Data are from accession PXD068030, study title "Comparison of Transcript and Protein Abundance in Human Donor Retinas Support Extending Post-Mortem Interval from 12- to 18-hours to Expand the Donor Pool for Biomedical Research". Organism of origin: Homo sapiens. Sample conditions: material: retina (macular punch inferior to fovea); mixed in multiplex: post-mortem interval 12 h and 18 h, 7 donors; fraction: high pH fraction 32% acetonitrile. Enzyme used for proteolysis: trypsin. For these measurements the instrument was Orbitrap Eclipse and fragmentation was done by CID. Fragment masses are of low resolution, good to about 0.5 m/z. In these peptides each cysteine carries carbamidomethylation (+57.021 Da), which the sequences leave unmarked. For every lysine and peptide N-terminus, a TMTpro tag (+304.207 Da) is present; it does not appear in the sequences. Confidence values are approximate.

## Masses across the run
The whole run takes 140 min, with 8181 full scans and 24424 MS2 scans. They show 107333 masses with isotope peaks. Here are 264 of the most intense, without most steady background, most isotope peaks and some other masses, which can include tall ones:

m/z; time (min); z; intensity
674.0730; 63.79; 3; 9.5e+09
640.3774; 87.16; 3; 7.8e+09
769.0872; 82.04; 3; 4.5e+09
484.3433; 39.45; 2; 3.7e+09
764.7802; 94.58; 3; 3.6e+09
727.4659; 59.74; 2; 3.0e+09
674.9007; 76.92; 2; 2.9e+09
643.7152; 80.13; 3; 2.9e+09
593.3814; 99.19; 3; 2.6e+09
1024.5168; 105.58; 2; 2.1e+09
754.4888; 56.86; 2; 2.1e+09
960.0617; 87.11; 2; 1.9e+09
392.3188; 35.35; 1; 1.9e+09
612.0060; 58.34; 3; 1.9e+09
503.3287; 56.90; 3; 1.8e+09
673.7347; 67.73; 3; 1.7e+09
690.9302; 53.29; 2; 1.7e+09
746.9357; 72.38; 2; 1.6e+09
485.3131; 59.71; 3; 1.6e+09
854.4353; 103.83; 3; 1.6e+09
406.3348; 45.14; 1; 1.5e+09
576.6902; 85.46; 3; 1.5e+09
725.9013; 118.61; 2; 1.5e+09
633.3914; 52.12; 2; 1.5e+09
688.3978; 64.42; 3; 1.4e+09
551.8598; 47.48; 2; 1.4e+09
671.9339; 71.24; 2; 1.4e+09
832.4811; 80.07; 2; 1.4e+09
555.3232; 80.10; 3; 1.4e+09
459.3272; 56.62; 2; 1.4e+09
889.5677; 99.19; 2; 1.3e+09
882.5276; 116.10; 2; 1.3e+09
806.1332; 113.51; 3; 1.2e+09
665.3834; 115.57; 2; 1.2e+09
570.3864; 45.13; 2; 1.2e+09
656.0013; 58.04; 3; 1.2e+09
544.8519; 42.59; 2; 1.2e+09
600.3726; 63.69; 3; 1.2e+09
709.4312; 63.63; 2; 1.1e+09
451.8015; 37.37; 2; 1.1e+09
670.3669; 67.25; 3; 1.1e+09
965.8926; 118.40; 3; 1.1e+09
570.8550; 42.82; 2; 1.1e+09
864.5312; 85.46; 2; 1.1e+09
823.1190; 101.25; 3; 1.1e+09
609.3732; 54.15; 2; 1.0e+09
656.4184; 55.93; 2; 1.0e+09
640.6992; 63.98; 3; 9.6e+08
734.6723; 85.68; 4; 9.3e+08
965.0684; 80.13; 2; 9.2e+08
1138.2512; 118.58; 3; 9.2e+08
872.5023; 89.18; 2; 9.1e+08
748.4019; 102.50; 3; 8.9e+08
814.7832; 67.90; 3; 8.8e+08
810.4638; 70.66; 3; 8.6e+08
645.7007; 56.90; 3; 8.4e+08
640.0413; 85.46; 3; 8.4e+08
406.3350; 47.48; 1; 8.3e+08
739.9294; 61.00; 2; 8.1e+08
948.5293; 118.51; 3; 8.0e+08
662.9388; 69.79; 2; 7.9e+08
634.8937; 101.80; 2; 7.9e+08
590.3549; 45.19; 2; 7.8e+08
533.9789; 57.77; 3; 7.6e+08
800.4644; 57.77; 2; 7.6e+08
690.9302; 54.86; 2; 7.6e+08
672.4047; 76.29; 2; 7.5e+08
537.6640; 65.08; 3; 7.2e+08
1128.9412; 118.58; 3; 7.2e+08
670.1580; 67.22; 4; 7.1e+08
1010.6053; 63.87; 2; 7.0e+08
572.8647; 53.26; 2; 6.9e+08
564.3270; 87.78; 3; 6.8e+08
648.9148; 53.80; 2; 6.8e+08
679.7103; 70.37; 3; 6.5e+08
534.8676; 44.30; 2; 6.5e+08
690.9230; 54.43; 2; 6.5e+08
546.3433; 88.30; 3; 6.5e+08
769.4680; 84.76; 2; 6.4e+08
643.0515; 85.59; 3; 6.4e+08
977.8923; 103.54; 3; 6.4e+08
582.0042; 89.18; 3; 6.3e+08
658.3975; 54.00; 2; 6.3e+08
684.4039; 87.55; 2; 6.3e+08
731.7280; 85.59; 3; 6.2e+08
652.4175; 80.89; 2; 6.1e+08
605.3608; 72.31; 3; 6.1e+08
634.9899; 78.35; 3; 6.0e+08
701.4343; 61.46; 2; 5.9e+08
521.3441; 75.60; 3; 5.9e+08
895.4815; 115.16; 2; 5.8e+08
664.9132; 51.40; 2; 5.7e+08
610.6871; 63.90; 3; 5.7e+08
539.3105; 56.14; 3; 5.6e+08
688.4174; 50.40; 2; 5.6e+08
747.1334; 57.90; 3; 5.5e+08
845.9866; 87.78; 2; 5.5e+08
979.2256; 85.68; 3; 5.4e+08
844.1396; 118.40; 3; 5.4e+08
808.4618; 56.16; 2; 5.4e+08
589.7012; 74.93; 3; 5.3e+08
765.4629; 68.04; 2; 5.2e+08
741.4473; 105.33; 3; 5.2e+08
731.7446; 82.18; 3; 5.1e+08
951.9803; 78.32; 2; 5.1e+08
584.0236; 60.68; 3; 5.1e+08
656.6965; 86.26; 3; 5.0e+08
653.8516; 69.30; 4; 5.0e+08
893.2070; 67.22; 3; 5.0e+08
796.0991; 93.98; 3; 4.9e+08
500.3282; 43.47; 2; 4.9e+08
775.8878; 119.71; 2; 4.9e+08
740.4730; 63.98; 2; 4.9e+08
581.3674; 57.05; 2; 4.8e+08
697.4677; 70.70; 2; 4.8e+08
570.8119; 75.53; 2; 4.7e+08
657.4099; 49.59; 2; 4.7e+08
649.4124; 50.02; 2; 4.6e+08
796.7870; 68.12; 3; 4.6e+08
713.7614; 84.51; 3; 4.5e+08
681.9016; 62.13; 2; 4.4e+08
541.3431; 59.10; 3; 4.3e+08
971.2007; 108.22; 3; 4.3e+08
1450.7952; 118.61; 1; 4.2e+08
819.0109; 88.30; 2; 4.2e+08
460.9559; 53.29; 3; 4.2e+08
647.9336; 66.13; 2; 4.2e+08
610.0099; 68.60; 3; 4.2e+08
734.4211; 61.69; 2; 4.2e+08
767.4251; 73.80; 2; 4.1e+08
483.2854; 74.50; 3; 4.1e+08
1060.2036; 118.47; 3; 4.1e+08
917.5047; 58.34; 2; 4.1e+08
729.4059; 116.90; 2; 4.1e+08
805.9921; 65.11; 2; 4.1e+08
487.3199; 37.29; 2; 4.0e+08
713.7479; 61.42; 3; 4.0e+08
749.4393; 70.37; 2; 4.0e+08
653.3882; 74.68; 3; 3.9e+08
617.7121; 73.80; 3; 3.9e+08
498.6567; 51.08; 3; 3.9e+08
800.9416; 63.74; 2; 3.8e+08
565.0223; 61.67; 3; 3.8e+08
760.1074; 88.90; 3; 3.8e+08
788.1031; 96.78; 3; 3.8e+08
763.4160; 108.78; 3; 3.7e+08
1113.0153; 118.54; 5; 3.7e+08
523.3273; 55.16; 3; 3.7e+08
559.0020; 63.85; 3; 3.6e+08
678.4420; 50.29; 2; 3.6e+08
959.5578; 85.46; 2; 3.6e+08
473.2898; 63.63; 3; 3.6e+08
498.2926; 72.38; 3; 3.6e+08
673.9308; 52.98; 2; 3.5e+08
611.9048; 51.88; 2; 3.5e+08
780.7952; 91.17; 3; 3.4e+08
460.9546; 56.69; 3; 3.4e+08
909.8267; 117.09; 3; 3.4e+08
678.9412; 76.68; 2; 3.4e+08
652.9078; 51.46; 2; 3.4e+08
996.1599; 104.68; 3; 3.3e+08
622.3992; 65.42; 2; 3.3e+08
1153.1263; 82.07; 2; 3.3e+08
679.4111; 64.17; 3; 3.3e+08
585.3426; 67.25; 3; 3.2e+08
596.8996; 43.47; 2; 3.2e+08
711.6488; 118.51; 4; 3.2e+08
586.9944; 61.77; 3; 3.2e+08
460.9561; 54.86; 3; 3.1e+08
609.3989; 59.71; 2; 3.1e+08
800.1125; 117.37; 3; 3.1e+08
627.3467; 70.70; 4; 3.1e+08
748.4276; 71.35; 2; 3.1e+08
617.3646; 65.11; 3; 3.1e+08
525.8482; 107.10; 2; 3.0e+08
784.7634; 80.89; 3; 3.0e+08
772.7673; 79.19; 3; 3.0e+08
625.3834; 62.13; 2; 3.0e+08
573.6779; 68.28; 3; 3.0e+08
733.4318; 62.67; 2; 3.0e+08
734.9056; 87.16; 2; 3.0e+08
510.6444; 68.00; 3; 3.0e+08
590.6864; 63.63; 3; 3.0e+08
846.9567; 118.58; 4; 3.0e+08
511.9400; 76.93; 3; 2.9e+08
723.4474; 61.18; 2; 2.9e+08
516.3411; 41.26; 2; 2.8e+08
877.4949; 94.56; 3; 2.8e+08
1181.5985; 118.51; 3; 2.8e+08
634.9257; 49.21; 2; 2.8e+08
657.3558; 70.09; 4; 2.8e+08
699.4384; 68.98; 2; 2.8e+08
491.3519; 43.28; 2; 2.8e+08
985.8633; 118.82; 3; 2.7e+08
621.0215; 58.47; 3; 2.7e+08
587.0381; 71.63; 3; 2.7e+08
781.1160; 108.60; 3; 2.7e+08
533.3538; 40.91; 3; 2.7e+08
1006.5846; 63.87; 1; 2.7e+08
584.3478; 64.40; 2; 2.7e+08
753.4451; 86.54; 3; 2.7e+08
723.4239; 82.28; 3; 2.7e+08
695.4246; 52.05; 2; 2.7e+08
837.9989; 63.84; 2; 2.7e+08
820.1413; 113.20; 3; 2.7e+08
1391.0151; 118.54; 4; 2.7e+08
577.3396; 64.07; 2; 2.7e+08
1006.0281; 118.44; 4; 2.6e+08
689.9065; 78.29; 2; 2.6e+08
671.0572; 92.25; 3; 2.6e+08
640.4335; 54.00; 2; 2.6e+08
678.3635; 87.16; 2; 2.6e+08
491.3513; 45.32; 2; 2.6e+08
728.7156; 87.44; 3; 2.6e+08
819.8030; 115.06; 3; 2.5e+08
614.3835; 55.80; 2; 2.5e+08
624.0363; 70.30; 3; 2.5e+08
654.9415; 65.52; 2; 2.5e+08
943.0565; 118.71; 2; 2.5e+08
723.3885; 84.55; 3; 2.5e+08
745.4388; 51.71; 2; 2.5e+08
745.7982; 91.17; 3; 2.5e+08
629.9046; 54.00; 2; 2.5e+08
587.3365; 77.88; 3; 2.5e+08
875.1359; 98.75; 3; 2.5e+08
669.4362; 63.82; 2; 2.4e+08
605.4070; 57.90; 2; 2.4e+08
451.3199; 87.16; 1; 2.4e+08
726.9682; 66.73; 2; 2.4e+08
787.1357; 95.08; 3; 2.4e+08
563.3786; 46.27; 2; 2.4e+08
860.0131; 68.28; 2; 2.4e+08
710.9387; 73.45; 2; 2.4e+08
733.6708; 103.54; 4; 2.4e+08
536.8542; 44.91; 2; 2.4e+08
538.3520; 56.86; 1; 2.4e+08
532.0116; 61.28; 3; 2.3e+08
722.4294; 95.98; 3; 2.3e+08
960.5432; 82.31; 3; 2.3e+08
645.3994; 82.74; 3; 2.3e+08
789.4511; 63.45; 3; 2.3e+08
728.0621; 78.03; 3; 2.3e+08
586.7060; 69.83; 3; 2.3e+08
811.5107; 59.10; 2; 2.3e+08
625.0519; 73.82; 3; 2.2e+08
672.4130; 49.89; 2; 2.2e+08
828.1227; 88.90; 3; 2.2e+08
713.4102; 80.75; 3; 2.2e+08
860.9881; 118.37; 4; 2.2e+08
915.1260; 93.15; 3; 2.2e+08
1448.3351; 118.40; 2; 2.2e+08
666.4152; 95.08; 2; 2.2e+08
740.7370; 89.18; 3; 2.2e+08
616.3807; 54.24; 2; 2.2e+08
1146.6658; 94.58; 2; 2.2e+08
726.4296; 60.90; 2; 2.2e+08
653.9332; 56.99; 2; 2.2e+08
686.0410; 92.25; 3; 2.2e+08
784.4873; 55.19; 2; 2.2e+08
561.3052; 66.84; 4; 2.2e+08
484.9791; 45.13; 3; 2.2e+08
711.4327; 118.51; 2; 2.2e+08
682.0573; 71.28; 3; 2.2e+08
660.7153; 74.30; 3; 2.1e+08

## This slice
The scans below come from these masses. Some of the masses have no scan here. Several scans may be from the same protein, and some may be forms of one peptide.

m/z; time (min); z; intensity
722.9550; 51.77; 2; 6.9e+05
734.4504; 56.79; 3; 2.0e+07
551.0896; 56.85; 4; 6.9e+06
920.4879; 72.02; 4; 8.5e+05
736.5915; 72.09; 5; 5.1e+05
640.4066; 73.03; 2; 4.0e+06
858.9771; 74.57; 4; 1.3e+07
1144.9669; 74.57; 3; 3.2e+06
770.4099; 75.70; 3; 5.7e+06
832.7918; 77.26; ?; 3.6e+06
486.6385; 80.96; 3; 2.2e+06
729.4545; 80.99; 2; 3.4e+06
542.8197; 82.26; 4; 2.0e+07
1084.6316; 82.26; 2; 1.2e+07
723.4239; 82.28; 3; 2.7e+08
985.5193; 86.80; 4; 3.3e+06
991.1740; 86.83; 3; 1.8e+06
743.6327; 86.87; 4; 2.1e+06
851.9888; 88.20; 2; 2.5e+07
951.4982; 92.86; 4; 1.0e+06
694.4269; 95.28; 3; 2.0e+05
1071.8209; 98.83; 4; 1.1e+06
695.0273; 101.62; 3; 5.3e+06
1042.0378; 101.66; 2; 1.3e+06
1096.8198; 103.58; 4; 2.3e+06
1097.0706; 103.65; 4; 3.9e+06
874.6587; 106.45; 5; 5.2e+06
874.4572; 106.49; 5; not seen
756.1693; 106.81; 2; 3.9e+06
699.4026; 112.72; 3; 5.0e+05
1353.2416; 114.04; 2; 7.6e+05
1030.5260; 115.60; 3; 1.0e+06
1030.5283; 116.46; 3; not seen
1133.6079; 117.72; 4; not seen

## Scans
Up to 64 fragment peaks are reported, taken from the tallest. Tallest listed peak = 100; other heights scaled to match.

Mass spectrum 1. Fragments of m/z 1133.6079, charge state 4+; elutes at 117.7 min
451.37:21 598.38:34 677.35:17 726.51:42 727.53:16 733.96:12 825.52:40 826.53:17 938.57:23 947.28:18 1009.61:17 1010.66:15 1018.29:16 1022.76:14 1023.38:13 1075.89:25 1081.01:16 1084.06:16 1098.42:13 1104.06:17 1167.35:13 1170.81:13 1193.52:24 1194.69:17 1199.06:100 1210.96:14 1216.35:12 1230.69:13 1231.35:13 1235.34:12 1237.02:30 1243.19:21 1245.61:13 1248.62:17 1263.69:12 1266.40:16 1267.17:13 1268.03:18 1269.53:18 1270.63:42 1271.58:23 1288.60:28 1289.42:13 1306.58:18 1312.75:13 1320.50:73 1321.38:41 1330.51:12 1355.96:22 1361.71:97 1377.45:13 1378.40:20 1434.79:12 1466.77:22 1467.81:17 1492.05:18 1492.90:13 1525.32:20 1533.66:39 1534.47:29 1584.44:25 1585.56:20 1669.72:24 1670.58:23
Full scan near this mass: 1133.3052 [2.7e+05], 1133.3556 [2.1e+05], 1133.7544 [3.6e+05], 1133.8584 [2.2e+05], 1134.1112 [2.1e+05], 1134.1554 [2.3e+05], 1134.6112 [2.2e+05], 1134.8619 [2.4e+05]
Marked peaks:
  451.37 y1
  598.38 y2
  726.51 y3
  825.52 y4
  938.57 y5
  1009.61 y6
  1194.69 y8
  1492.90 y11
  1533.66 y26++
  1022.76 y26+++
  1466.77 b10
  1270.63 b20++
  1320.50 b21++
  1434.79 b23++
  1492.05 b24++
  1584.44 b26++
  727.53 y3 isotope
  826.53 y4 isotope
  1467.81 b10 isotope
Peptide: M[+15.9949]DVLQFLEGIPVDENAVHVLVDNNGQGLGQALVQFK
Certainty: high, 99%
Source protein: RNA-binding protein 12 (RBM12, Q9NTZ6)

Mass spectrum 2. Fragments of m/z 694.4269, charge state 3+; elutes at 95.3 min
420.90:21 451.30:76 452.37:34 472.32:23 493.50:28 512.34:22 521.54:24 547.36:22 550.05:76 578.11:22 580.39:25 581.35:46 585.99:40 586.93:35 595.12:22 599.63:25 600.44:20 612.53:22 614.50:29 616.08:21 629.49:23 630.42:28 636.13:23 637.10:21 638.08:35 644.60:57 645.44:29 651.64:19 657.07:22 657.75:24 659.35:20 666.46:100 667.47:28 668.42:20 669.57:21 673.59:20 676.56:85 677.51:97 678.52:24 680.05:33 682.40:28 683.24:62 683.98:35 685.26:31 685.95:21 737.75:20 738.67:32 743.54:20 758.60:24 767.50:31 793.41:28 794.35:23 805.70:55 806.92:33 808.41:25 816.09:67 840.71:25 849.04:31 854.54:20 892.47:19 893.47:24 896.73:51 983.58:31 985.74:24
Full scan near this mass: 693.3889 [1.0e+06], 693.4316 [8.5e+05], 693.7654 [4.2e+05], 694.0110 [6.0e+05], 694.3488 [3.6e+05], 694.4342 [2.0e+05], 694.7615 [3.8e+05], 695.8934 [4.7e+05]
Marked peaks:
  472.32 y4
  767.50 y7
  854.54 y8
  983.58 y9
  644.60 b3
  758.60 b4
  985.74 b6
  614.50 b8++
  805.70 b12++
  849.04 b13++
  896.73 b14-H2O++
  645.44 b3 isotope
Peptide: LILNINIESPVVSIPR
Certainty: fairly high, 90%
Source protein: Intermembrane lipid transfer protein VPS13D (VPS13D, Q5THJ4)

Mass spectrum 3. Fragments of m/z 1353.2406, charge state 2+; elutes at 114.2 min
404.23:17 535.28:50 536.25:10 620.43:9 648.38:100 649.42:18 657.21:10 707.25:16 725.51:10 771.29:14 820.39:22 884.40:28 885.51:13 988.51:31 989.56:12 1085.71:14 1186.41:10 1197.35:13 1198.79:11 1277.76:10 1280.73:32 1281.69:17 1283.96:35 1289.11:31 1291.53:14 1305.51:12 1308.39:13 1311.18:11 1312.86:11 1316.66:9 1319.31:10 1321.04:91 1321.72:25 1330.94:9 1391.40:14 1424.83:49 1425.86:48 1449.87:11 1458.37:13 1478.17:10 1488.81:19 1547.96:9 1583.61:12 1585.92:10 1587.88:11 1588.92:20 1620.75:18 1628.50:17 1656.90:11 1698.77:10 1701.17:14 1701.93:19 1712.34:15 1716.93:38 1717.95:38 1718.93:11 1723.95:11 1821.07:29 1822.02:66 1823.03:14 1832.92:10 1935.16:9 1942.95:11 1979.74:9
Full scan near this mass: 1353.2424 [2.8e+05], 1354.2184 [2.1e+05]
Marked peaks:
  725.51 y7
  1198.79 y11
  1424.83 y13
  1587.88 y14
  1716.93 y15
  404.23 b1
  535.28 b2
  648.38 b3
  988.51 b6
  1280.73 b8
  1942.95 y17-NH3
  1488.81 b10-H2O
  620.43 a3
  1085.71 y10 or y19++
  536.25 b2 isotope
  649.42 b3 isotope
  989.56 b6 isotope
  1281.69 b8 isotope
  1425.86 y13 isotope
  1717.95 y15 isotope
Peptide: VMIPQDEYPEINFVGLLIGPR isolated at M+1
Certainty: fairly high, 90%
Source protein: Splicing factor 1 (SF1, Q15637)

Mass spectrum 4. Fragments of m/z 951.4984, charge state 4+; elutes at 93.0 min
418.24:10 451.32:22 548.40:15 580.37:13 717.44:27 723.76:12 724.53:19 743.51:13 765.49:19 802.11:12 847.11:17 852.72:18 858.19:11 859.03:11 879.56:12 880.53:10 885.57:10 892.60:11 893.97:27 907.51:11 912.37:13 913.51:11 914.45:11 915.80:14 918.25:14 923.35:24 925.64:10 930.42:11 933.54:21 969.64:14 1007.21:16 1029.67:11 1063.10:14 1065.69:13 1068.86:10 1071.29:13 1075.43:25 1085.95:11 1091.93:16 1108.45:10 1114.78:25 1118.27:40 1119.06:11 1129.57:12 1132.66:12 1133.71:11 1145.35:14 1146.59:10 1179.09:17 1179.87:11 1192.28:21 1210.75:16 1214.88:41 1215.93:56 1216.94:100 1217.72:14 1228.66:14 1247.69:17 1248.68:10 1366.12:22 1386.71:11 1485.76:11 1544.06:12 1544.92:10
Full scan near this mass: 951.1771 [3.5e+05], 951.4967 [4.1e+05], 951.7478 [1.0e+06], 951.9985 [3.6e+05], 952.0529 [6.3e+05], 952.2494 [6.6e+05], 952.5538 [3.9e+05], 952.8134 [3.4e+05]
Marked peaks:
  451.32 y1
  580.37 y2
  717.44 y3
  892.60 y9++
  1071.29 y12++
  1114.78 y13++
  1179.09 y14++
  1214.88 y15++
  1129.57 y23+++
  418.24 b1
  765.49 b4
  969.64 b6
  1132.66 b7
  1247.69 b8
  1544.06 b21++
  1118.27 b23+++
  1133.71 b7 isotope
  1248.68 b8 isotope
Peptide: LLSFFGYDQAESEVEKYDENLHEK
Certainty: high, 99%
Source protein: Intermembrane lipid transfer protein VPS13D (VPS13D, Q5THJ4)

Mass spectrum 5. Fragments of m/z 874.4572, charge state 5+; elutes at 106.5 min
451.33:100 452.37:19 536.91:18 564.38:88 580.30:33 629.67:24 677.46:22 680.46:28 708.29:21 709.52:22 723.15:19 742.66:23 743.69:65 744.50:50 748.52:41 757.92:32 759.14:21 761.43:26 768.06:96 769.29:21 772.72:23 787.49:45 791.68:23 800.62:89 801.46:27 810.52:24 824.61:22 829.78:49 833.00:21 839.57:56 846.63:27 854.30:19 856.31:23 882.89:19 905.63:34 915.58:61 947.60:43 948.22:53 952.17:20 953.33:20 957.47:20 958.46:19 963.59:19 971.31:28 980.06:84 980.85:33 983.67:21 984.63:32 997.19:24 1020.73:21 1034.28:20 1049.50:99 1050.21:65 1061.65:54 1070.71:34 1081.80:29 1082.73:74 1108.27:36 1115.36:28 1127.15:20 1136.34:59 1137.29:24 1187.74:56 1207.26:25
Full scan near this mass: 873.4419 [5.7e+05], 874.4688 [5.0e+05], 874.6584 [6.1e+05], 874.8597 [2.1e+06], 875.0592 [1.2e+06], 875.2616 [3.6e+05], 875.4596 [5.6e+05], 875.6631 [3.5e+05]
Marked peaks:
  451.33 y1
  564.38 y2
  677.46 y3
  791.68 y4
  723.15 y10++
  772.72 y11++
  1115.36 y18++
  787.49 b5
  997.19 b18++
  1070.71 b19++
  1136.34 b20++
  1061.65 b19-H2O++
  1127.15 b20-H2O++
  452.37 y1 isotope
Peptide: APISNPGMSEAGNFGGNSFMPAN[+0.9840]GLTVAQNQVLNLIK
Certainty: low, 55%
Also possible: APISNPGMSEAGNFGGNSFMPANGLTVAQNQVLN[+0.9840]LIK, very low, 15%; APISNPGMSEAGNFGGNSFMPANGLTVAQN[+0.9840]QVLNLIK, very low, 10%
Source protein: Replication protein A 32 kDa subunit (RPA2, P15927), if the peptide is right

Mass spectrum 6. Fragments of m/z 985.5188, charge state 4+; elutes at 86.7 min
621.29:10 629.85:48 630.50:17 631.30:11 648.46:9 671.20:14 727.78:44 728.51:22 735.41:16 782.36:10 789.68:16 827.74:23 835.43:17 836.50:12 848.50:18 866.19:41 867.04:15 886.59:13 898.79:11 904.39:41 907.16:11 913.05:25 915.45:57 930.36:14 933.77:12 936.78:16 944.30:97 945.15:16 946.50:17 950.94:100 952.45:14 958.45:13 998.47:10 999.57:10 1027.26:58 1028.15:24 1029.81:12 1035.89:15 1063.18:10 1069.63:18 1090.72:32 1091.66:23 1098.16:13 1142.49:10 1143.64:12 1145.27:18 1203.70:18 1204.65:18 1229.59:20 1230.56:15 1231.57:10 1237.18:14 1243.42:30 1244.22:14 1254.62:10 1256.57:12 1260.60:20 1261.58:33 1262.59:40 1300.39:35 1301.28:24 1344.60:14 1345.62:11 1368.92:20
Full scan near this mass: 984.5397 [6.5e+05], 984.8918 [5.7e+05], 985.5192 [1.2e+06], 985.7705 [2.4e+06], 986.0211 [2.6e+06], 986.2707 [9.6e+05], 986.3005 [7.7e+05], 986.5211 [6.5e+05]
Marked peaks:
  621.29 y5
  835.43 y7
  998.47 y8
  1142.49 y10
  1229.59 y11
  1344.60 y12
  1027.26 y18++
  1243.42 y19++
  1300.39 y20++
  1368.92 y21++
  648.46 b3
  735.41 b4
  848.50 b5
  1203.70 b8
  944.30 b11++
  866.19 b17+++
  904.39 b18+++
  727.78 b14+++ or b10++
  1090.72 b7 or b14++
  836.50 y7 isotope
  1230.56 y11 isotope
  1345.62 y12 isotope
Peptide: TLESLIELHNKPPVWNDDSGSYTLNFQGR
Certainty: high, 99%
Source protein: Tubby-related protein 1 (TULP1, O00294)

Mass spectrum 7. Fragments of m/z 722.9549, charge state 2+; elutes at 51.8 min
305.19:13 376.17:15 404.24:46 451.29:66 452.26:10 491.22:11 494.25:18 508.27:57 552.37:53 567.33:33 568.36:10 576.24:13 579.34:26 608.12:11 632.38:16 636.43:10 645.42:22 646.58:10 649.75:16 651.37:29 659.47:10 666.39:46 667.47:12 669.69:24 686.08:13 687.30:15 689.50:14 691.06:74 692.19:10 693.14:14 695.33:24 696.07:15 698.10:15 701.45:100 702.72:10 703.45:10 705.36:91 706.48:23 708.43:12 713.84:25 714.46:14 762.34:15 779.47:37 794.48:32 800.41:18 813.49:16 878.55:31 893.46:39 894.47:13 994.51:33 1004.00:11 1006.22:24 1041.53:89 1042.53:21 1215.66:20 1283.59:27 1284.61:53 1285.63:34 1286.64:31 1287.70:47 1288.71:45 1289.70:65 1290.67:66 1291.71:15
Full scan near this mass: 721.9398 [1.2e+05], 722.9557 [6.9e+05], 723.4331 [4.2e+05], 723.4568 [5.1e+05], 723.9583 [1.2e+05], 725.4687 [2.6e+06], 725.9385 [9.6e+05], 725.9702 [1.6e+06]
Marked peaks:
  451.29 y1
  552.37 y2
  651.37 y3
  779.47 y4
  878.55 y5
  1041.53 y6
  404.24 b1
  567.33 b2
  666.39 b3
  794.48 b4
  893.46 b5
  994.51 b6
  376.17 a1
  713.84 prec-H2O++
  452.26 y1 isotope
  568.36 b2 isotope
  667.47 b3 isotope
  894.47 b5 isotope
  1042.53 y6 isotope
Peptide: VYVQVTK
Certainty: high, 99%
Source protein: Intermembrane lipid transfer protein VPS13D (VPS13D, Q5THJ4)

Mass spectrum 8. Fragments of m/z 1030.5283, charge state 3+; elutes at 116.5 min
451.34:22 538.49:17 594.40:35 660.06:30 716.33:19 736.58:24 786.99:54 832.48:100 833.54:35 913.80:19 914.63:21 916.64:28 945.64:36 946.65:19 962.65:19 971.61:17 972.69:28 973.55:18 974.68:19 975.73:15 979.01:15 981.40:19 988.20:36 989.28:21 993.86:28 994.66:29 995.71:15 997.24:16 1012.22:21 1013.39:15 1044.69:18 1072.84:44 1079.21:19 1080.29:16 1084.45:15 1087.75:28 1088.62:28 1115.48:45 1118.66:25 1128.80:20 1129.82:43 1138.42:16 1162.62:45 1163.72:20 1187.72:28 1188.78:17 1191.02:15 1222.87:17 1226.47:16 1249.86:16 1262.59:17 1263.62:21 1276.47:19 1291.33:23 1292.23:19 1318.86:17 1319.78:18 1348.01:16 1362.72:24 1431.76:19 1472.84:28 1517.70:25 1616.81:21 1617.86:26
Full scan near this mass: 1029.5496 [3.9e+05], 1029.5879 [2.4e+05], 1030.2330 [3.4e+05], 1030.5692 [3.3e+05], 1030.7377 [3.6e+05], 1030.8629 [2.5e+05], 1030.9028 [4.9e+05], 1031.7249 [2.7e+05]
Marked peaks:
  1115.48 y11
  1262.59 y12
  1517.70 y15
  1162.62 b8
  786.99 b12++
  914.63 b15++
  988.20 b16++
  1128.80 b19++
  716.33 y7-NH3
  979.01 b16-H2O++
  1163.72 b8 isotope
Peptide: VSSWGDLLPVLTPSAFPPSTAQDPSES
Certainty: low, 60%
Source protein: Ribosome assembly protein METTL17, mitochondrial (METTL17, Q9H7H0), if the peptide is right

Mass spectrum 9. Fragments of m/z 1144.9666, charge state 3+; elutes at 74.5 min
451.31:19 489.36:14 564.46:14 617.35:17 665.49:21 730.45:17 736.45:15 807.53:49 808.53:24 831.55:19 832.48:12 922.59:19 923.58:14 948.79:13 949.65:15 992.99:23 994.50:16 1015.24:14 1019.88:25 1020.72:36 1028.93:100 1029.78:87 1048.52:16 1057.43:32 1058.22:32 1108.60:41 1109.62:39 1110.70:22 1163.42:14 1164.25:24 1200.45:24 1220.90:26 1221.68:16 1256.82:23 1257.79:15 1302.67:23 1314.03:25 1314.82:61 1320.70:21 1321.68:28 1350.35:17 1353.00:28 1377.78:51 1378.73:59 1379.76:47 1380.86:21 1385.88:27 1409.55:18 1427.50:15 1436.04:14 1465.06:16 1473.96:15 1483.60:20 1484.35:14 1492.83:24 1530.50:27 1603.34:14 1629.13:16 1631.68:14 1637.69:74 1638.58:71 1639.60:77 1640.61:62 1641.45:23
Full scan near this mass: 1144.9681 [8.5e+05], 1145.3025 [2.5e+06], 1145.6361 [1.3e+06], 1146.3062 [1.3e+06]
Marked peaks:
  451.31 y1
  564.46 y2
  665.49 y3
  736.45 y4
  807.53 y5
  922.59 y6
  1377.78 y10
  992.99 y13++
  1057.43 y14++
  1163.42 y16++
  489.36 b2
  617.35 b3
  730.45 b4
  831.55 b5
  994.50 b6
  1108.60 b7
  1320.70 b9
  1028.93 b13++
  1314.03 b18++
  1302.67 b9-H2O
  808.53 y5 isotope
  832.48 b5 isotope
  923.58 y6 isotope
Peptide: AIQLTYNPDESSKPNMIDAATLK
Certainty: high, 99%
Source protein: Fibrinogen gamma chain (FGG, P02679)

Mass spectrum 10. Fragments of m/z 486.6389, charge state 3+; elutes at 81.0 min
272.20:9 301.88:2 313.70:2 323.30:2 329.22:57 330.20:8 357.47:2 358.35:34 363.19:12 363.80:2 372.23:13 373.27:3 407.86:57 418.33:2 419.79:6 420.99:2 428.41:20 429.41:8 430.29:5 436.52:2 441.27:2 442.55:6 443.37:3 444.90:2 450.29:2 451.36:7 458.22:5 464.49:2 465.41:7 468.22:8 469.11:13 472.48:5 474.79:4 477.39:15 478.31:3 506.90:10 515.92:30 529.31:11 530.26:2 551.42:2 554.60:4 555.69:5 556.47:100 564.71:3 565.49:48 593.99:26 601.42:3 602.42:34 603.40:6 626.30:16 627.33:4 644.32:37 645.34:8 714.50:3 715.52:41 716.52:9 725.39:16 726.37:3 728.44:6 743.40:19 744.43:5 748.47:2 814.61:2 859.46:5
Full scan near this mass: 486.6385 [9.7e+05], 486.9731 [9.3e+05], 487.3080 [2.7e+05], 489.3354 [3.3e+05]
Marked peaks:
  272.20 y2
  329.22 y3
  428.41 y4
  529.31 y5
  644.32 y6
  743.40 y7
  372.23 y7++
  418.33 b1
  602.42 b3
  715.52 b4
  358.35 b4++
  814.61 b5
  407.86 b5++
  465.41 b6++
  515.92 b7++
  565.49 b8++
  593.99 b9++
  626.30 y6-H2O
  725.39 y7-H2O
  363.19 y7-H2O++
  506.90 b7-H2O++
  556.47 b8-H2O++
  530.26 y5 isotope
  603.40 b3 isotope
  645.34 y6 isotope
  716.52 b4 isotope
  744.43 y7 isotope
Peptide: LALLVDTVGPR
Certainty: high, 99%
Source protein: Carboxypeptidase Q (CPQ, Q9Y646)

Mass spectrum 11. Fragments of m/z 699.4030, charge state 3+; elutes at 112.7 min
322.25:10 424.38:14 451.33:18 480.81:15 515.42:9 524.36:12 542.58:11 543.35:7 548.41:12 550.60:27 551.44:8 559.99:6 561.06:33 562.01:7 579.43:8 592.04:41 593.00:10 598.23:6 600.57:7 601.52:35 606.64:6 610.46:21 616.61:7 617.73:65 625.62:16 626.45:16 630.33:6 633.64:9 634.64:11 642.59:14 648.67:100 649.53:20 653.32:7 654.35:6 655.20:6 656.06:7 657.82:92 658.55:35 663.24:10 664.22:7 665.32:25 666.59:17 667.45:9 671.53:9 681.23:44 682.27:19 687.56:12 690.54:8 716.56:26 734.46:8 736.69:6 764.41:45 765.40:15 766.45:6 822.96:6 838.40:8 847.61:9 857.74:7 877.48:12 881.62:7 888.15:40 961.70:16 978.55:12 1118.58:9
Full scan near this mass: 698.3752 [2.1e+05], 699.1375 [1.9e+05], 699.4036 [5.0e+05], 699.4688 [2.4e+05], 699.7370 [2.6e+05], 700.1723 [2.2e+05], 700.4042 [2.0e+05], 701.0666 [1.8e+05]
Marked peaks:
  322.25 y2
  665.32 y5
  764.41 y6
  877.48 y7
  978.55 y8
  625.62 y11++
  606.64 b3
  734.46 b4
  847.61 b5
  610.46 b9++
  838.40 b13++
  888.15 b14++
  961.70 b15++
  601.52 b9-H2O++
  657.82 b10-H2O++
  480.81 y8-H2O++ or b6++
  716.56 b11++ or b4-H2O
  1118.58 b8 or y10-H2O
  765.40 y6 isotope
Peptide: TISQLLSATLVDEVFR
Certainty: high, 99%
Source protein: Replication protein A 32 kDa subunit (RPA2, P15927)

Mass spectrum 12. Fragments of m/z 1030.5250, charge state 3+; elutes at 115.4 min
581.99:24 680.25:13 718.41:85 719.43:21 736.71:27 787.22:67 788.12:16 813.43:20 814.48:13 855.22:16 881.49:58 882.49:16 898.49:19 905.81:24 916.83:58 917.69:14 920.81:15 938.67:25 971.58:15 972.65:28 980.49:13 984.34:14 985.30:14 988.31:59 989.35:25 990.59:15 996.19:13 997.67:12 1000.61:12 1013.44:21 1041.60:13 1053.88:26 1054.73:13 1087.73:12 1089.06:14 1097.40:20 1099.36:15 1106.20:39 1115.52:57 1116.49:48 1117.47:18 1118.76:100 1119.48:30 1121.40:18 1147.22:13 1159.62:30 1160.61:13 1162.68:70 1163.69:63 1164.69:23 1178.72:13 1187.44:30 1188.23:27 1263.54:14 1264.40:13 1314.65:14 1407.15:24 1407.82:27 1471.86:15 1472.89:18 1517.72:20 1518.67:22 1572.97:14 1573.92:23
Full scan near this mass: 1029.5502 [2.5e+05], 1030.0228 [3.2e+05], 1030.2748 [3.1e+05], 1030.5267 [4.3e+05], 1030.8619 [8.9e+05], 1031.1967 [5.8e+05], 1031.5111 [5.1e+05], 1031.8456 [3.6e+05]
Marked peaks:
  1115.52 y11
  1517.72 y15
  1162.68 b8
  1471.86 b11
  1572.97 b12
  787.22 b12++
  988.31 b16++
  1097.40 y11-H2O
  1116.49 y11 isotope
  1163.69 b8 isotope
  1518.67 y15 isotope
Peptide: VSSWGDLLPVLTPSAFPPSTAQDPSES
Certainty: low, 60%
Source protein: Ribosome assembly protein METTL17, mitochondrial (METTL17, Q9H7H0), if the peptide is right

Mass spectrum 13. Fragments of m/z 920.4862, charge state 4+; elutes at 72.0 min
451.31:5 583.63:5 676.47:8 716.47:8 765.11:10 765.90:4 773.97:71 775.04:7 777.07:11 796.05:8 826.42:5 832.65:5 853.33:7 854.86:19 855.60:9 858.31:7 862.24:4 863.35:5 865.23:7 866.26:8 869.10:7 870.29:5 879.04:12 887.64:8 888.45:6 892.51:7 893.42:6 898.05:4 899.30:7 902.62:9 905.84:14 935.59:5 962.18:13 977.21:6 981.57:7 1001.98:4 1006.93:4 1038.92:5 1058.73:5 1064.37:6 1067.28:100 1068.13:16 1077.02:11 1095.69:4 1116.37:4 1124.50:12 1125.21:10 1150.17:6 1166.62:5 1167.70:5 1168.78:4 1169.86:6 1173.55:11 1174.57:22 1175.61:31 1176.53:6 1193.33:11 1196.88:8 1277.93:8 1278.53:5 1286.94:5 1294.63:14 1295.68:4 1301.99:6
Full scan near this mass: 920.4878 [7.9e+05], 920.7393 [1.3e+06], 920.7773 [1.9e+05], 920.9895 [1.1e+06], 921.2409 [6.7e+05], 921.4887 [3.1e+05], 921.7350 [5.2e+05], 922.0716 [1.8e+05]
Marked peaks:
  451.31 y1
  676.47 y3
  832.65 y4
  777.07 y11++
  854.86 y13++
  905.84 y14++
  962.18 y15++
  1067.28 y17++
  1124.50 y18++
  1193.33 y19++
  796.05 y19+++
  853.33 b4
  981.57 b5
  1095.69 b6
  1166.62 b7
  1294.63 b8
  773.97 b10++
  879.04 b12++
  935.59 b13++
  1173.55 y7-NH3
  1167.70 b7 isotope
  1295.68 b8 isotope
Peptide: QFCLQNAQHDPLLTGVSSSTNPFRPQK
Certainty: high, 99%
Source protein: Guanine nucleotide-binding protein G(I)/G(S)/G(O) subunit gamma-5B (GNG5B, A0A804HLA8) (or a close relative)

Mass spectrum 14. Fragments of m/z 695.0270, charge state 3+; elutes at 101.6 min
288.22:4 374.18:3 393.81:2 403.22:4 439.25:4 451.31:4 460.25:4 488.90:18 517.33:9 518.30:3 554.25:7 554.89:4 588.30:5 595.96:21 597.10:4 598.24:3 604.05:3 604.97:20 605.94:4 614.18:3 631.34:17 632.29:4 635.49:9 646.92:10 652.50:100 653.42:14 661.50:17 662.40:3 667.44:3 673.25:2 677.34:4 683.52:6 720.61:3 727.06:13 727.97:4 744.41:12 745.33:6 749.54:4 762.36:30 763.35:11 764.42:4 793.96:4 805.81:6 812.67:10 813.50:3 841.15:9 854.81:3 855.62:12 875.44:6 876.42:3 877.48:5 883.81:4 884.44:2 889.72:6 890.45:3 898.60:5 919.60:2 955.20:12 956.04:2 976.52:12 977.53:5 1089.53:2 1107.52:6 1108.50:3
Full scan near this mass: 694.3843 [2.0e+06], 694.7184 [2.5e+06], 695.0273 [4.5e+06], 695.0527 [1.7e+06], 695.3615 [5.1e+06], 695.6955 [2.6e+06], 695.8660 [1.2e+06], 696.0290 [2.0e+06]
Marked peaks:
  288.22 y2
  403.22 y3
  460.25 y4
  517.33 y5
  631.34 y6
  762.36 y7
  875.44 y8
  488.90 y9++
  877.48 b5
  604.97 b8++
  661.50 b9++
  727.06 b10++
  812.67 b12++
  841.15 b13++
  955.20 b15++
  744.41 y7-H2O
  595.96 b8-H2O++
  652.50 b9-H2O++
  976.52 y9 or b6
  518.30 y5 isotope
  632.29 y6 isotope
  763.35 y7 isotope
  876.42 y8 isotope
Peptide: ADLCLVMTIMNGGDIR
Certainty: high, 99%
Source protein: Rhodopsin kinase GRK1 (GRK1, Q15835)

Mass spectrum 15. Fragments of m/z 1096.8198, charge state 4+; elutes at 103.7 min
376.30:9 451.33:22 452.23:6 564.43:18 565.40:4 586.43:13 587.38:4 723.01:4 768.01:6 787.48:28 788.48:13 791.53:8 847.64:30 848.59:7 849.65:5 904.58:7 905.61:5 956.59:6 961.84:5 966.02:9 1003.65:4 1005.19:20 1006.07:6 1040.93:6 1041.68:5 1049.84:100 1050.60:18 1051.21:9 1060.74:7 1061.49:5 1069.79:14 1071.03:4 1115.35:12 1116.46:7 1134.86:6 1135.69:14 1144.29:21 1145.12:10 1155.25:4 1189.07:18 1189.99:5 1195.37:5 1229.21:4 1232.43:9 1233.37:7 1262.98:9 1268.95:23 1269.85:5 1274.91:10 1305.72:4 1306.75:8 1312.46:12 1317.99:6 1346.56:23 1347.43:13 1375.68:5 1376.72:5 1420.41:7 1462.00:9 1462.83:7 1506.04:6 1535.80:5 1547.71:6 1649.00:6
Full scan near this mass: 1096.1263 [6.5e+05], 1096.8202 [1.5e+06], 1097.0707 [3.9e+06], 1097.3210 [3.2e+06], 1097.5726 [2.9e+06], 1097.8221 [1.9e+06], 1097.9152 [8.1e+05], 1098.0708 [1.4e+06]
Marked peaks:
  451.33 y1
  564.43 y2
  791.53 y4
  904.58 y5
  1003.65 y6
  723.01 y10++
  1049.84 y17++
  1115.35 y18++
  1189.07 y19++
  1232.43 y20++
  1317.99 y22++
  1346.56 y23++
  1649.00 y29++
  376.30 b1
  586.43 b3
  787.48 b5
  1375.68 b11
  847.64 b14++
  1005.19 b18++
  1144.29 b20++
  1069.79 b19-H2O++
  1462.00 b27-H2O++
  452.23 y1 isotope
  565.40 y2 isotope
  587.38 b3 isotope
  788.48 b5 isotope
  905.61 y5 isotope
  1376.72 b11 isotope
Peptide: APISNPGM[+15.9949]SEAGNFGGNSFMPAN[+0.9840]GLTVAQNQVLNLIK
Certainty: medium, 75%
Also possible: APISNPGM[+15.9949]SEAGNFGGNSFMPANGLTVAQN[+0.9840]QVLNLIK, very low, 5%; APISN[+0.9840]PGM[+15.9949]SEAGNFGGNSFMPANGLTVAQNQVLNLIK, very low, 5%
Source protein: Replication protein A 32 kDa subunit (RPA2, P15927)

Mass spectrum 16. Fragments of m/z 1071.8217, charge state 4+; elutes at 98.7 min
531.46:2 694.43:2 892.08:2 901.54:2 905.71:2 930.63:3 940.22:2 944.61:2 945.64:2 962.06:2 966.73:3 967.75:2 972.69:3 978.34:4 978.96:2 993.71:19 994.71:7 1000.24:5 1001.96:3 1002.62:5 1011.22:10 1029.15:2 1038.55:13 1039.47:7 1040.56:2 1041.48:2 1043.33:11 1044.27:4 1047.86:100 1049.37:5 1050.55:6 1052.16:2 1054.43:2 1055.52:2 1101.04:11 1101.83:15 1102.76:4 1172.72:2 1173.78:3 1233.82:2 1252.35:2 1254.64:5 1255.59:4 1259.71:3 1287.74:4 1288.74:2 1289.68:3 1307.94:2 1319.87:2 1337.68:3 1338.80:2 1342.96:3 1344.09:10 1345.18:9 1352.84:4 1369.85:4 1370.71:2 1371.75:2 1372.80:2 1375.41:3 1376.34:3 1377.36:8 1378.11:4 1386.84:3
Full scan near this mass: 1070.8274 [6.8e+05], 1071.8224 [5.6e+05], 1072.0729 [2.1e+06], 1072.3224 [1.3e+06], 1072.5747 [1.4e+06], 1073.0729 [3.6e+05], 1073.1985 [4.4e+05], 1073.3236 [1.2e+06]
Marked peaks:
  694.43 y3
  1038.55 y6
  1254.64 y8
  531.46 b2
  944.61 b6
  1172.72 b8
  1287.74 b9
  1011.22 b19+++
  1101.04 b15-H3PO4++
  945.64 b6 isotope
  1039.47 y6 isotope
  1255.59 y8 isotope
  1288.74 b9 isotope
Peptide: LLGLNELDDLLGKES[+79.9663]PSKDSEPSCWGK
Certainty: fairly high, 90%
Source protein: Plakophilin-4 (PKP4, Q99569)

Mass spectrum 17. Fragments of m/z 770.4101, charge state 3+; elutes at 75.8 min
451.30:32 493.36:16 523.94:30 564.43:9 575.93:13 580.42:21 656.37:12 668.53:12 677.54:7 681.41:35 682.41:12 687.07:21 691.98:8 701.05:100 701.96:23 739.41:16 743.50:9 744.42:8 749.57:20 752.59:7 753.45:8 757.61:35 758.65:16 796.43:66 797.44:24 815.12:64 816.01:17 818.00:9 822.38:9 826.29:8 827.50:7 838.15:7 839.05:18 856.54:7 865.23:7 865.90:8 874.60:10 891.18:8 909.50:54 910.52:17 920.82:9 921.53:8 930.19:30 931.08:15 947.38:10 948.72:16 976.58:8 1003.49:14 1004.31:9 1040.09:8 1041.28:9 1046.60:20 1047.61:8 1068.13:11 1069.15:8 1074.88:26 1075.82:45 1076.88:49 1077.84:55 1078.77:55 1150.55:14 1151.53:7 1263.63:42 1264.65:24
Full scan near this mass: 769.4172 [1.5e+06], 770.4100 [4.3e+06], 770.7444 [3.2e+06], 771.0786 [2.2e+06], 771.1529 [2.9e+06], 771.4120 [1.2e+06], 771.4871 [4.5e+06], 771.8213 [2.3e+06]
Marked peaks:
  451.30 y1
  681.41 y3
  796.43 y4
  909.50 y5
  1046.60 y6
  523.94 y6++
  493.36 b2
  656.37 b3
  753.45 b4
  1003.49 b6
  1150.55 b7
  575.93 b7++
  1263.63 b8
  701.05 b9++
  757.61 b10++
  815.12 b11++
  865.90 b12++
  930.19 b13++
  822.38 b5-H2O
  691.98 b9-H2O++
  856.54 b12-H2O++
  580.42 y2 or y7++
  682.41 y3 isotope
  797.44 y4 isotope
  910.52 y5 isotope
  1004.31 b6 isotope
  1047.61 y6 isotope
  1151.53 b7 isotope
  1264.65 b8 isotope
Peptide: GMYPSYFLHLDTEK
Certainty: high, 99%
Source protein: Tubby-related protein 1 (TULP1, O00294)

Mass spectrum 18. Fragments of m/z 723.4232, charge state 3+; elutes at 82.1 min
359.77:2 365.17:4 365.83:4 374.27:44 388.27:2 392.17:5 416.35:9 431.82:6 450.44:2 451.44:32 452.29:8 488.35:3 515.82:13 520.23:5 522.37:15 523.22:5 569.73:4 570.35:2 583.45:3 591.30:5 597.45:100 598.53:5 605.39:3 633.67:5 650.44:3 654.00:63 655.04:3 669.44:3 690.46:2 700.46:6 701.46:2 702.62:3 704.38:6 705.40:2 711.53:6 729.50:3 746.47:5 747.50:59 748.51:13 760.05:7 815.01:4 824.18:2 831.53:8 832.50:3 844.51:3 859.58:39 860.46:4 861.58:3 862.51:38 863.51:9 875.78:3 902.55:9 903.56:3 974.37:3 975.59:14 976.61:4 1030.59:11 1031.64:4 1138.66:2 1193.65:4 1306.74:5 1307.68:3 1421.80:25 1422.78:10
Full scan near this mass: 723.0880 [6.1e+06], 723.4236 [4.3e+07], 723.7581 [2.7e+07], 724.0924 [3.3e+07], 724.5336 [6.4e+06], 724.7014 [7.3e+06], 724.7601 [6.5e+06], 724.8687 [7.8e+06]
Marked peaks:
  451.44 y1
  522.37 y2
  650.44 y3
  747.50 y4
  374.27 y4++
  862.51 y5
  431.82 y5++
  975.59 y6
  488.35 y6++
  1138.66 y7
  569.73 y7++
  669.44 y9++
  605.39 b3
  831.53 b5
  416.35 b5++
  902.55 b6
  1030.59 b7
  515.82 b7++
  1193.65 b8
  597.45 b8++
  1306.74 b9
  654.00 b9++
  1421.80 b10
  711.53 b10++
  760.05 b11++
  859.58 b13++
  729.50 y4-H2O
  844.51 y5-H2O
  700.46 b4-H2O
  815.01 b12-H2O++
  690.46 a4
  452.29 y1 isotope
  523.22 y2 isotope
  748.51 y4 isotope
  832.50 b5 isotope
  863.51 y5 isotope
  903.56 b6 isotope
  976.61 y6 isotope
  1031.64 b7 isotope
  1307.68 b9 isotope
  1422.78 b10 isotope
Peptide: AQTILAQYLDPQAK
Certainty: high, 99%
Source protein: Rhodopsin kinase GRK1 (GRK1, Q15835)

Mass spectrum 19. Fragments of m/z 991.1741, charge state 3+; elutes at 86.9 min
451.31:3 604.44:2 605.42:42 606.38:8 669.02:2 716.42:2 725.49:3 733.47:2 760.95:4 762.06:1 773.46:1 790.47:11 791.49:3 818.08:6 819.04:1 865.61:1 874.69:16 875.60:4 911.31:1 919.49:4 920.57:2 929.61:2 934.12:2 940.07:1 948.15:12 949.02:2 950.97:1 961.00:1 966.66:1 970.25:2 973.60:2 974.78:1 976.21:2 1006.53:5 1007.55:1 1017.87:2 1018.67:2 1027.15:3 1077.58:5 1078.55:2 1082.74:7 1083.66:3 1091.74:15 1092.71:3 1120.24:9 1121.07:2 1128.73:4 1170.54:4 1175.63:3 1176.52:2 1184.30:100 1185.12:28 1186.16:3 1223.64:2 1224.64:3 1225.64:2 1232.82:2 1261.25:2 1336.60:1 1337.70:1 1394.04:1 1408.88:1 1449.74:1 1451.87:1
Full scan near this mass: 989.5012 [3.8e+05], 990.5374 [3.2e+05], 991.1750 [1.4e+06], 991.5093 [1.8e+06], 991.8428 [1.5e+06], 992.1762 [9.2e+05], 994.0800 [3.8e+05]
Marked peaks:
  451.31 y1
  605.42 y3
  733.47 y4
  790.47 y5
  919.49 y6
  1006.53 y7
  1077.58 y8
  1224.64 y9
  725.49 b9++
  760.95 b10++
  818.08 b11++
  874.69 b12++
  948.15 b13++
  1027.15 b15++
  1091.74 b16++
  1120.24 b17++
  1184.30 b18++
  1261.25 b20++
  606.38 y3 isotope
  791.49 y5 isotope
  920.57 y6 isotope
  1007.55 y7 isotope
  1078.55 y8 isotope
  1225.64 y9 isotope
Peptide: CHDFQCALLANLFASEGQPGK
Certainty: high, 99%
Source protein: Ester hydrolase C11orf54 (C11orf54, Q9H0W9)

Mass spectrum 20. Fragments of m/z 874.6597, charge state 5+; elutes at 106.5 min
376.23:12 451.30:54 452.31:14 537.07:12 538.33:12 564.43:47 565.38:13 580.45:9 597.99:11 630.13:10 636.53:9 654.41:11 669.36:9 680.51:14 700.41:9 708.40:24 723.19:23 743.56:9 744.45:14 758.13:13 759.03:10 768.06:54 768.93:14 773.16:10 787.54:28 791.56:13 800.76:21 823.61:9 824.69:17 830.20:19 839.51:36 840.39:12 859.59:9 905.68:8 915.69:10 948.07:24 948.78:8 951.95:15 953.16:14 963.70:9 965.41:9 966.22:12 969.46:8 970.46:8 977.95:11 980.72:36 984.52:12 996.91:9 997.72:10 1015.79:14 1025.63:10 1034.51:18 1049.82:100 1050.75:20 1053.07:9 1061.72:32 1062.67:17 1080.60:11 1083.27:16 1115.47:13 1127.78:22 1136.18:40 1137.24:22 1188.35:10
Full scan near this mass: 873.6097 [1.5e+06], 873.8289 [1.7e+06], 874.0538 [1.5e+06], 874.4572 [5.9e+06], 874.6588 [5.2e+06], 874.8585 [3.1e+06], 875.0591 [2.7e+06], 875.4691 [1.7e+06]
Marked peaks:
  451.30 y1
  564.43 y2
  791.56 y4
  723.19 y10++
  1049.82 y17++
  1115.47 y18++
  376.23 b1
  787.54 b5
  839.51 b14++
  996.91 b18++
  1136.18 b20++
  1061.72 b19-H2O++
  452.31 y1 isotope
  565.38 y2 isotope
Peptide: APISNPGMSEAGNFGGNSFMPAN[+0.9840]GLTVAQNQVLNLIK isolated at M+1
Certainty: low, 45%
Also possible: APISNPGMSEAGNFGGNSFMPANGLTVAQN[+0.9840]QVLNLIK isolated at M+1, very low, 20%; APISNPGMSEAGNFGGNSFMPANGLTVAQNQVLN[+0.9840]LIK isolated at M+1, very low, 10%; APISNPGMSEAGNFGGNSFMPANGLTVAQNQ[+0.9840]VLNLIK isolated at M+1, very low, 5%
Source protein: Replication protein A 32 kDa subunit (RPA2, P15927)

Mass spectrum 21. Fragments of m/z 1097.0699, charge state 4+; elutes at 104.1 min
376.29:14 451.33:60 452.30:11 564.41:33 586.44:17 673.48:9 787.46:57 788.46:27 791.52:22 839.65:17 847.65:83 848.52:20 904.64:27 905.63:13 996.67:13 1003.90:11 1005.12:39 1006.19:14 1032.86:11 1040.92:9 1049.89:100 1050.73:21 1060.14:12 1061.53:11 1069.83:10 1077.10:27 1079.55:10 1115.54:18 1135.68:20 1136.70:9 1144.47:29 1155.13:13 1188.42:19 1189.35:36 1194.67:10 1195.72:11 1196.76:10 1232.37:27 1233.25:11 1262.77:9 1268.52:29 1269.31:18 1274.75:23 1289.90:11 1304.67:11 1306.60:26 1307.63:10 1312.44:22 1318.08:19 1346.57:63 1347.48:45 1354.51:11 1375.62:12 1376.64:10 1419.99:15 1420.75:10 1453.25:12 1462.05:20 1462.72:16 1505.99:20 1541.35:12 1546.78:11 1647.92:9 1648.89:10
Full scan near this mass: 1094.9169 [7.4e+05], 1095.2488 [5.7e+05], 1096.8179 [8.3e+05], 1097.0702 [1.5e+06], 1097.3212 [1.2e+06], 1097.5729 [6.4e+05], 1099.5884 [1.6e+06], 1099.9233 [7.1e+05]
Marked peaks:
  451.33 y1
  564.41 y2
  791.52 y4
  904.64 y5
  1049.89 y17++
  1115.54 y18++
  1232.37 y20++
  1318.08 y22++
  1346.57 y23++
  1419.99 y24++
  376.29 b1
  586.44 b3
  673.48 b4
  787.46 b5
  1304.67 b10
  1375.62 b11
  1546.78 b13
  847.65 b14++
  1005.12 b18++
  452.30 y1 isotope
  788.46 b5 isotope
  905.63 y5 isotope
  1376.64 b11 isotope
Peptide: APISNPGM[+15.9949]SEAGNFGGNSFMPAN[+0.9840]GLTVAQNQVLNLIK isolated at M+1
Certainty: low, 55%
Also possible: APISNPGM[+15.9949]SEAGNFGGNSFMPANGLTVAQN[+0.9840]QVLNLIK isolated at M+1, very low, 20%; APISNPGM[+15.9949]SEAGNFGGNSFMPANGLTVAQ[+0.9840]NQVLNLIK isolated at M+1, very low, 5%; APISNPGM[+15.9949]SEAGNFGGNSFMPANGLTVAQNQ[+0.9840]VLNLIK isolated at M+1, very low, 5%
Source protein: Replication protein A 32 kDa subunit (RPA2, P15927)

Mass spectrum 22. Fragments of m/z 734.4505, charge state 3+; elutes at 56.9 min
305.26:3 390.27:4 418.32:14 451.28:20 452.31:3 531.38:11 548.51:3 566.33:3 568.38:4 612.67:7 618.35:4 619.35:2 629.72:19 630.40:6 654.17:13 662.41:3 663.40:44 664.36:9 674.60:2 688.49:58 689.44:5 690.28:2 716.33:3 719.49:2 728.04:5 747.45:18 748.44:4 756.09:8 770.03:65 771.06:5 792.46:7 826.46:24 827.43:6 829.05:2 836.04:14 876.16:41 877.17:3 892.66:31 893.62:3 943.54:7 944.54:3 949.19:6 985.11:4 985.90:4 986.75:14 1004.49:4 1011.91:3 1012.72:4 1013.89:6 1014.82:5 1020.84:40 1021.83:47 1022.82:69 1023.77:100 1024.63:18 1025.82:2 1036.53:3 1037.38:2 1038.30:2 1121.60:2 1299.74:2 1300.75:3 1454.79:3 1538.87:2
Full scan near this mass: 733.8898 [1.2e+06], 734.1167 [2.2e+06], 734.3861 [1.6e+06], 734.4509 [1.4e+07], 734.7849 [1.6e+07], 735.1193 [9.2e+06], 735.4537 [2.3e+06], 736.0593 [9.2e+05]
Marked peaks:
  451.28 y1
  566.33 y2
  663.40 y3
  826.46 y4
  629.72 y5++
  1454.79 y7
  728.04 y7++
  792.46 y8++
  836.04 y9++
  892.66 y10++
  418.32 b1
  531.38 b2
  618.35 b3
  747.45 b4
  943.54 b6
  688.49 b7++
  1538.87 b8
  770.03 b8++
  876.16 b10++
  390.27 a1
  452.31 y1 isotope
  619.35 b3 isotope
  664.36 y3 isotope
  748.44 b4 isotope
  827.43 y4 isotope
  944.54 b6 isotope
Peptide: IISEPVKYPDK
Certainty: high, 99%
Source protein: Rhodopsin kinase GRK1 (GRK1, Q15835)

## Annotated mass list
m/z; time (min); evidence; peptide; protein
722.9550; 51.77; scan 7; VYVQVTK; VPS13D
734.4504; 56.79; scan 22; IISEPVKYPDK; GRK1
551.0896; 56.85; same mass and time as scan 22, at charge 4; IISEPVKYPDK; GRK1
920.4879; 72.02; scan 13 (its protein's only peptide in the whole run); QFCLQNAQHDPLLTGVSSSTNPFRPQK; GNG5B (or a close relative) (rests on one peptide)
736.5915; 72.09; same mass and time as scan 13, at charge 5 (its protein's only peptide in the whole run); QFCLQNAQHDPLLTGVSSSTNPFRPQK; GNG5B (or a close relative) (rests on one peptide)
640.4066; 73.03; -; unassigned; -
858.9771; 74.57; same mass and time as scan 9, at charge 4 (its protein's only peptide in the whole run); AIQLTYNPDESSKPNMIDAATLK; FGG (rests on one peptide)
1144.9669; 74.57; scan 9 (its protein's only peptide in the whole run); AIQLTYNPDESSKPNMIDAATLK; FGG (rests on one peptide)
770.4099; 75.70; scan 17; GMYPSYFLHLDTEK; TULP1
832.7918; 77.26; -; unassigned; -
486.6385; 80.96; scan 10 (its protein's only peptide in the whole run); LALLVDTVGPR; CPQ (rests on one peptide)
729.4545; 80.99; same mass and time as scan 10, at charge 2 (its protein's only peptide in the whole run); LALLVDTVGPR; CPQ (rests on one peptide)
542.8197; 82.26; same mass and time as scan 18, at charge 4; AQTILAQYLDPQAK; GRK1
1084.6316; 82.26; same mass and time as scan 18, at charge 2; AQTILAQYLDPQAK; GRK1
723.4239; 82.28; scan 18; AQTILAQYLDPQAK; GRK1
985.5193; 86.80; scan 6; TLESLIELHNKPPVWNDDSGSYTLNFQGR; TULP1
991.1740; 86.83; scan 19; CHDFQCALLANLFASEGQPGK; C11orf54
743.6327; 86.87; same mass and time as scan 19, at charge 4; CHDFQCALLANLFASEGQPGK; C11orf54
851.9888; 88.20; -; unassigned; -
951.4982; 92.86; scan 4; LLSFFGYDQAESEVEKYDENLHEK; VPS13D
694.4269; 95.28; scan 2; LILNINIESPVVSIPR; VPS13D
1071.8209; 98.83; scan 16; LLGLNELDDLLGKES[+79.9663]PSKDSEPSCWGK; PKP4
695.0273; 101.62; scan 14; ADLCLVMTIMNGGDIR; GRK1
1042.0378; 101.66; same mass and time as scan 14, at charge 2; ADLCLVMTIMNGGDIR; GRK1
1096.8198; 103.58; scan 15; APISNPGM[+15.9949]SEAGNFGGNSFMPAN[+0.9840]GLTVAQNQVLNLIK (site uncertain); RPA2
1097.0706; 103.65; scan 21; APISNPGM[+15.9949]SEAGNFGGNSFMPAN[+0.9840]GLTVAQNQVLNLIK isolated at M+1 (uncertain); RPA2
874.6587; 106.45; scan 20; APISNPGMSEAGNFGGNSFMPAN[+0.9840]GLTVAQNQVLNLIK isolated at M+1 (uncertain); RPA2
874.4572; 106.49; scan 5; APISNPGMSEAGNFGGNSFMPAN[+0.9840]GLTVAQNQVLNLIK (uncertain); RPA2, if the peptide is right
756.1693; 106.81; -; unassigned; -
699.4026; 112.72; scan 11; TISQLLSATLVDEVFR; RPA2
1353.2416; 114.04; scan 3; VMIPQDEYPEINFVGLLIGPR isolated at M+1; SF1
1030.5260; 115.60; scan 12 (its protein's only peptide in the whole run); VSSWGDLLPVLTPSAFPPSTAQDPSES (uncertain); METTL17, if the peptide is right (rests on one peptide)
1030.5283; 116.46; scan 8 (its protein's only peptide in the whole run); VSSWGDLLPVLTPSAFPPSTAQDPSES (uncertain); METTL17, if the peptide is right (rests on one peptide)
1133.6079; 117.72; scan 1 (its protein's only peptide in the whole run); M[+15.9949]DVLQFLEGIPVDENAVHVLVDNNGQGLGQALVQFK; RBM12 (rests on one peptide)

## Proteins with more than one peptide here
- Scans 2, 4 and 7: 3 peptides of Intermembrane lipid transfer protein VPS13D (VPS13D, Q5THJ4). These scans cover residues 1375-1390, 3949-3972 and 4319-4325 of its 4388 residues.
- Scans 6 and 17: 2 peptides of Tubby-related protein 1 (TULP1, O00294). These scans cover residues 319-332 and 454-482 of its 542 residues.
- Scans 11, 15, 20 and 21: 2 peptides of Replication protein A 32 kDa subunit (RPA2, P15927). These scans cover residues 50-65 and 181-217 of its 270 residues. Scan 5 may belong here too.
- Scans 14, 18 and 22: 3 peptides of Rhodopsin kinase GRK1 (GRK1, Q15835). These scans cover residues 107-120, 261-276 and 408-418 of its 563 residues.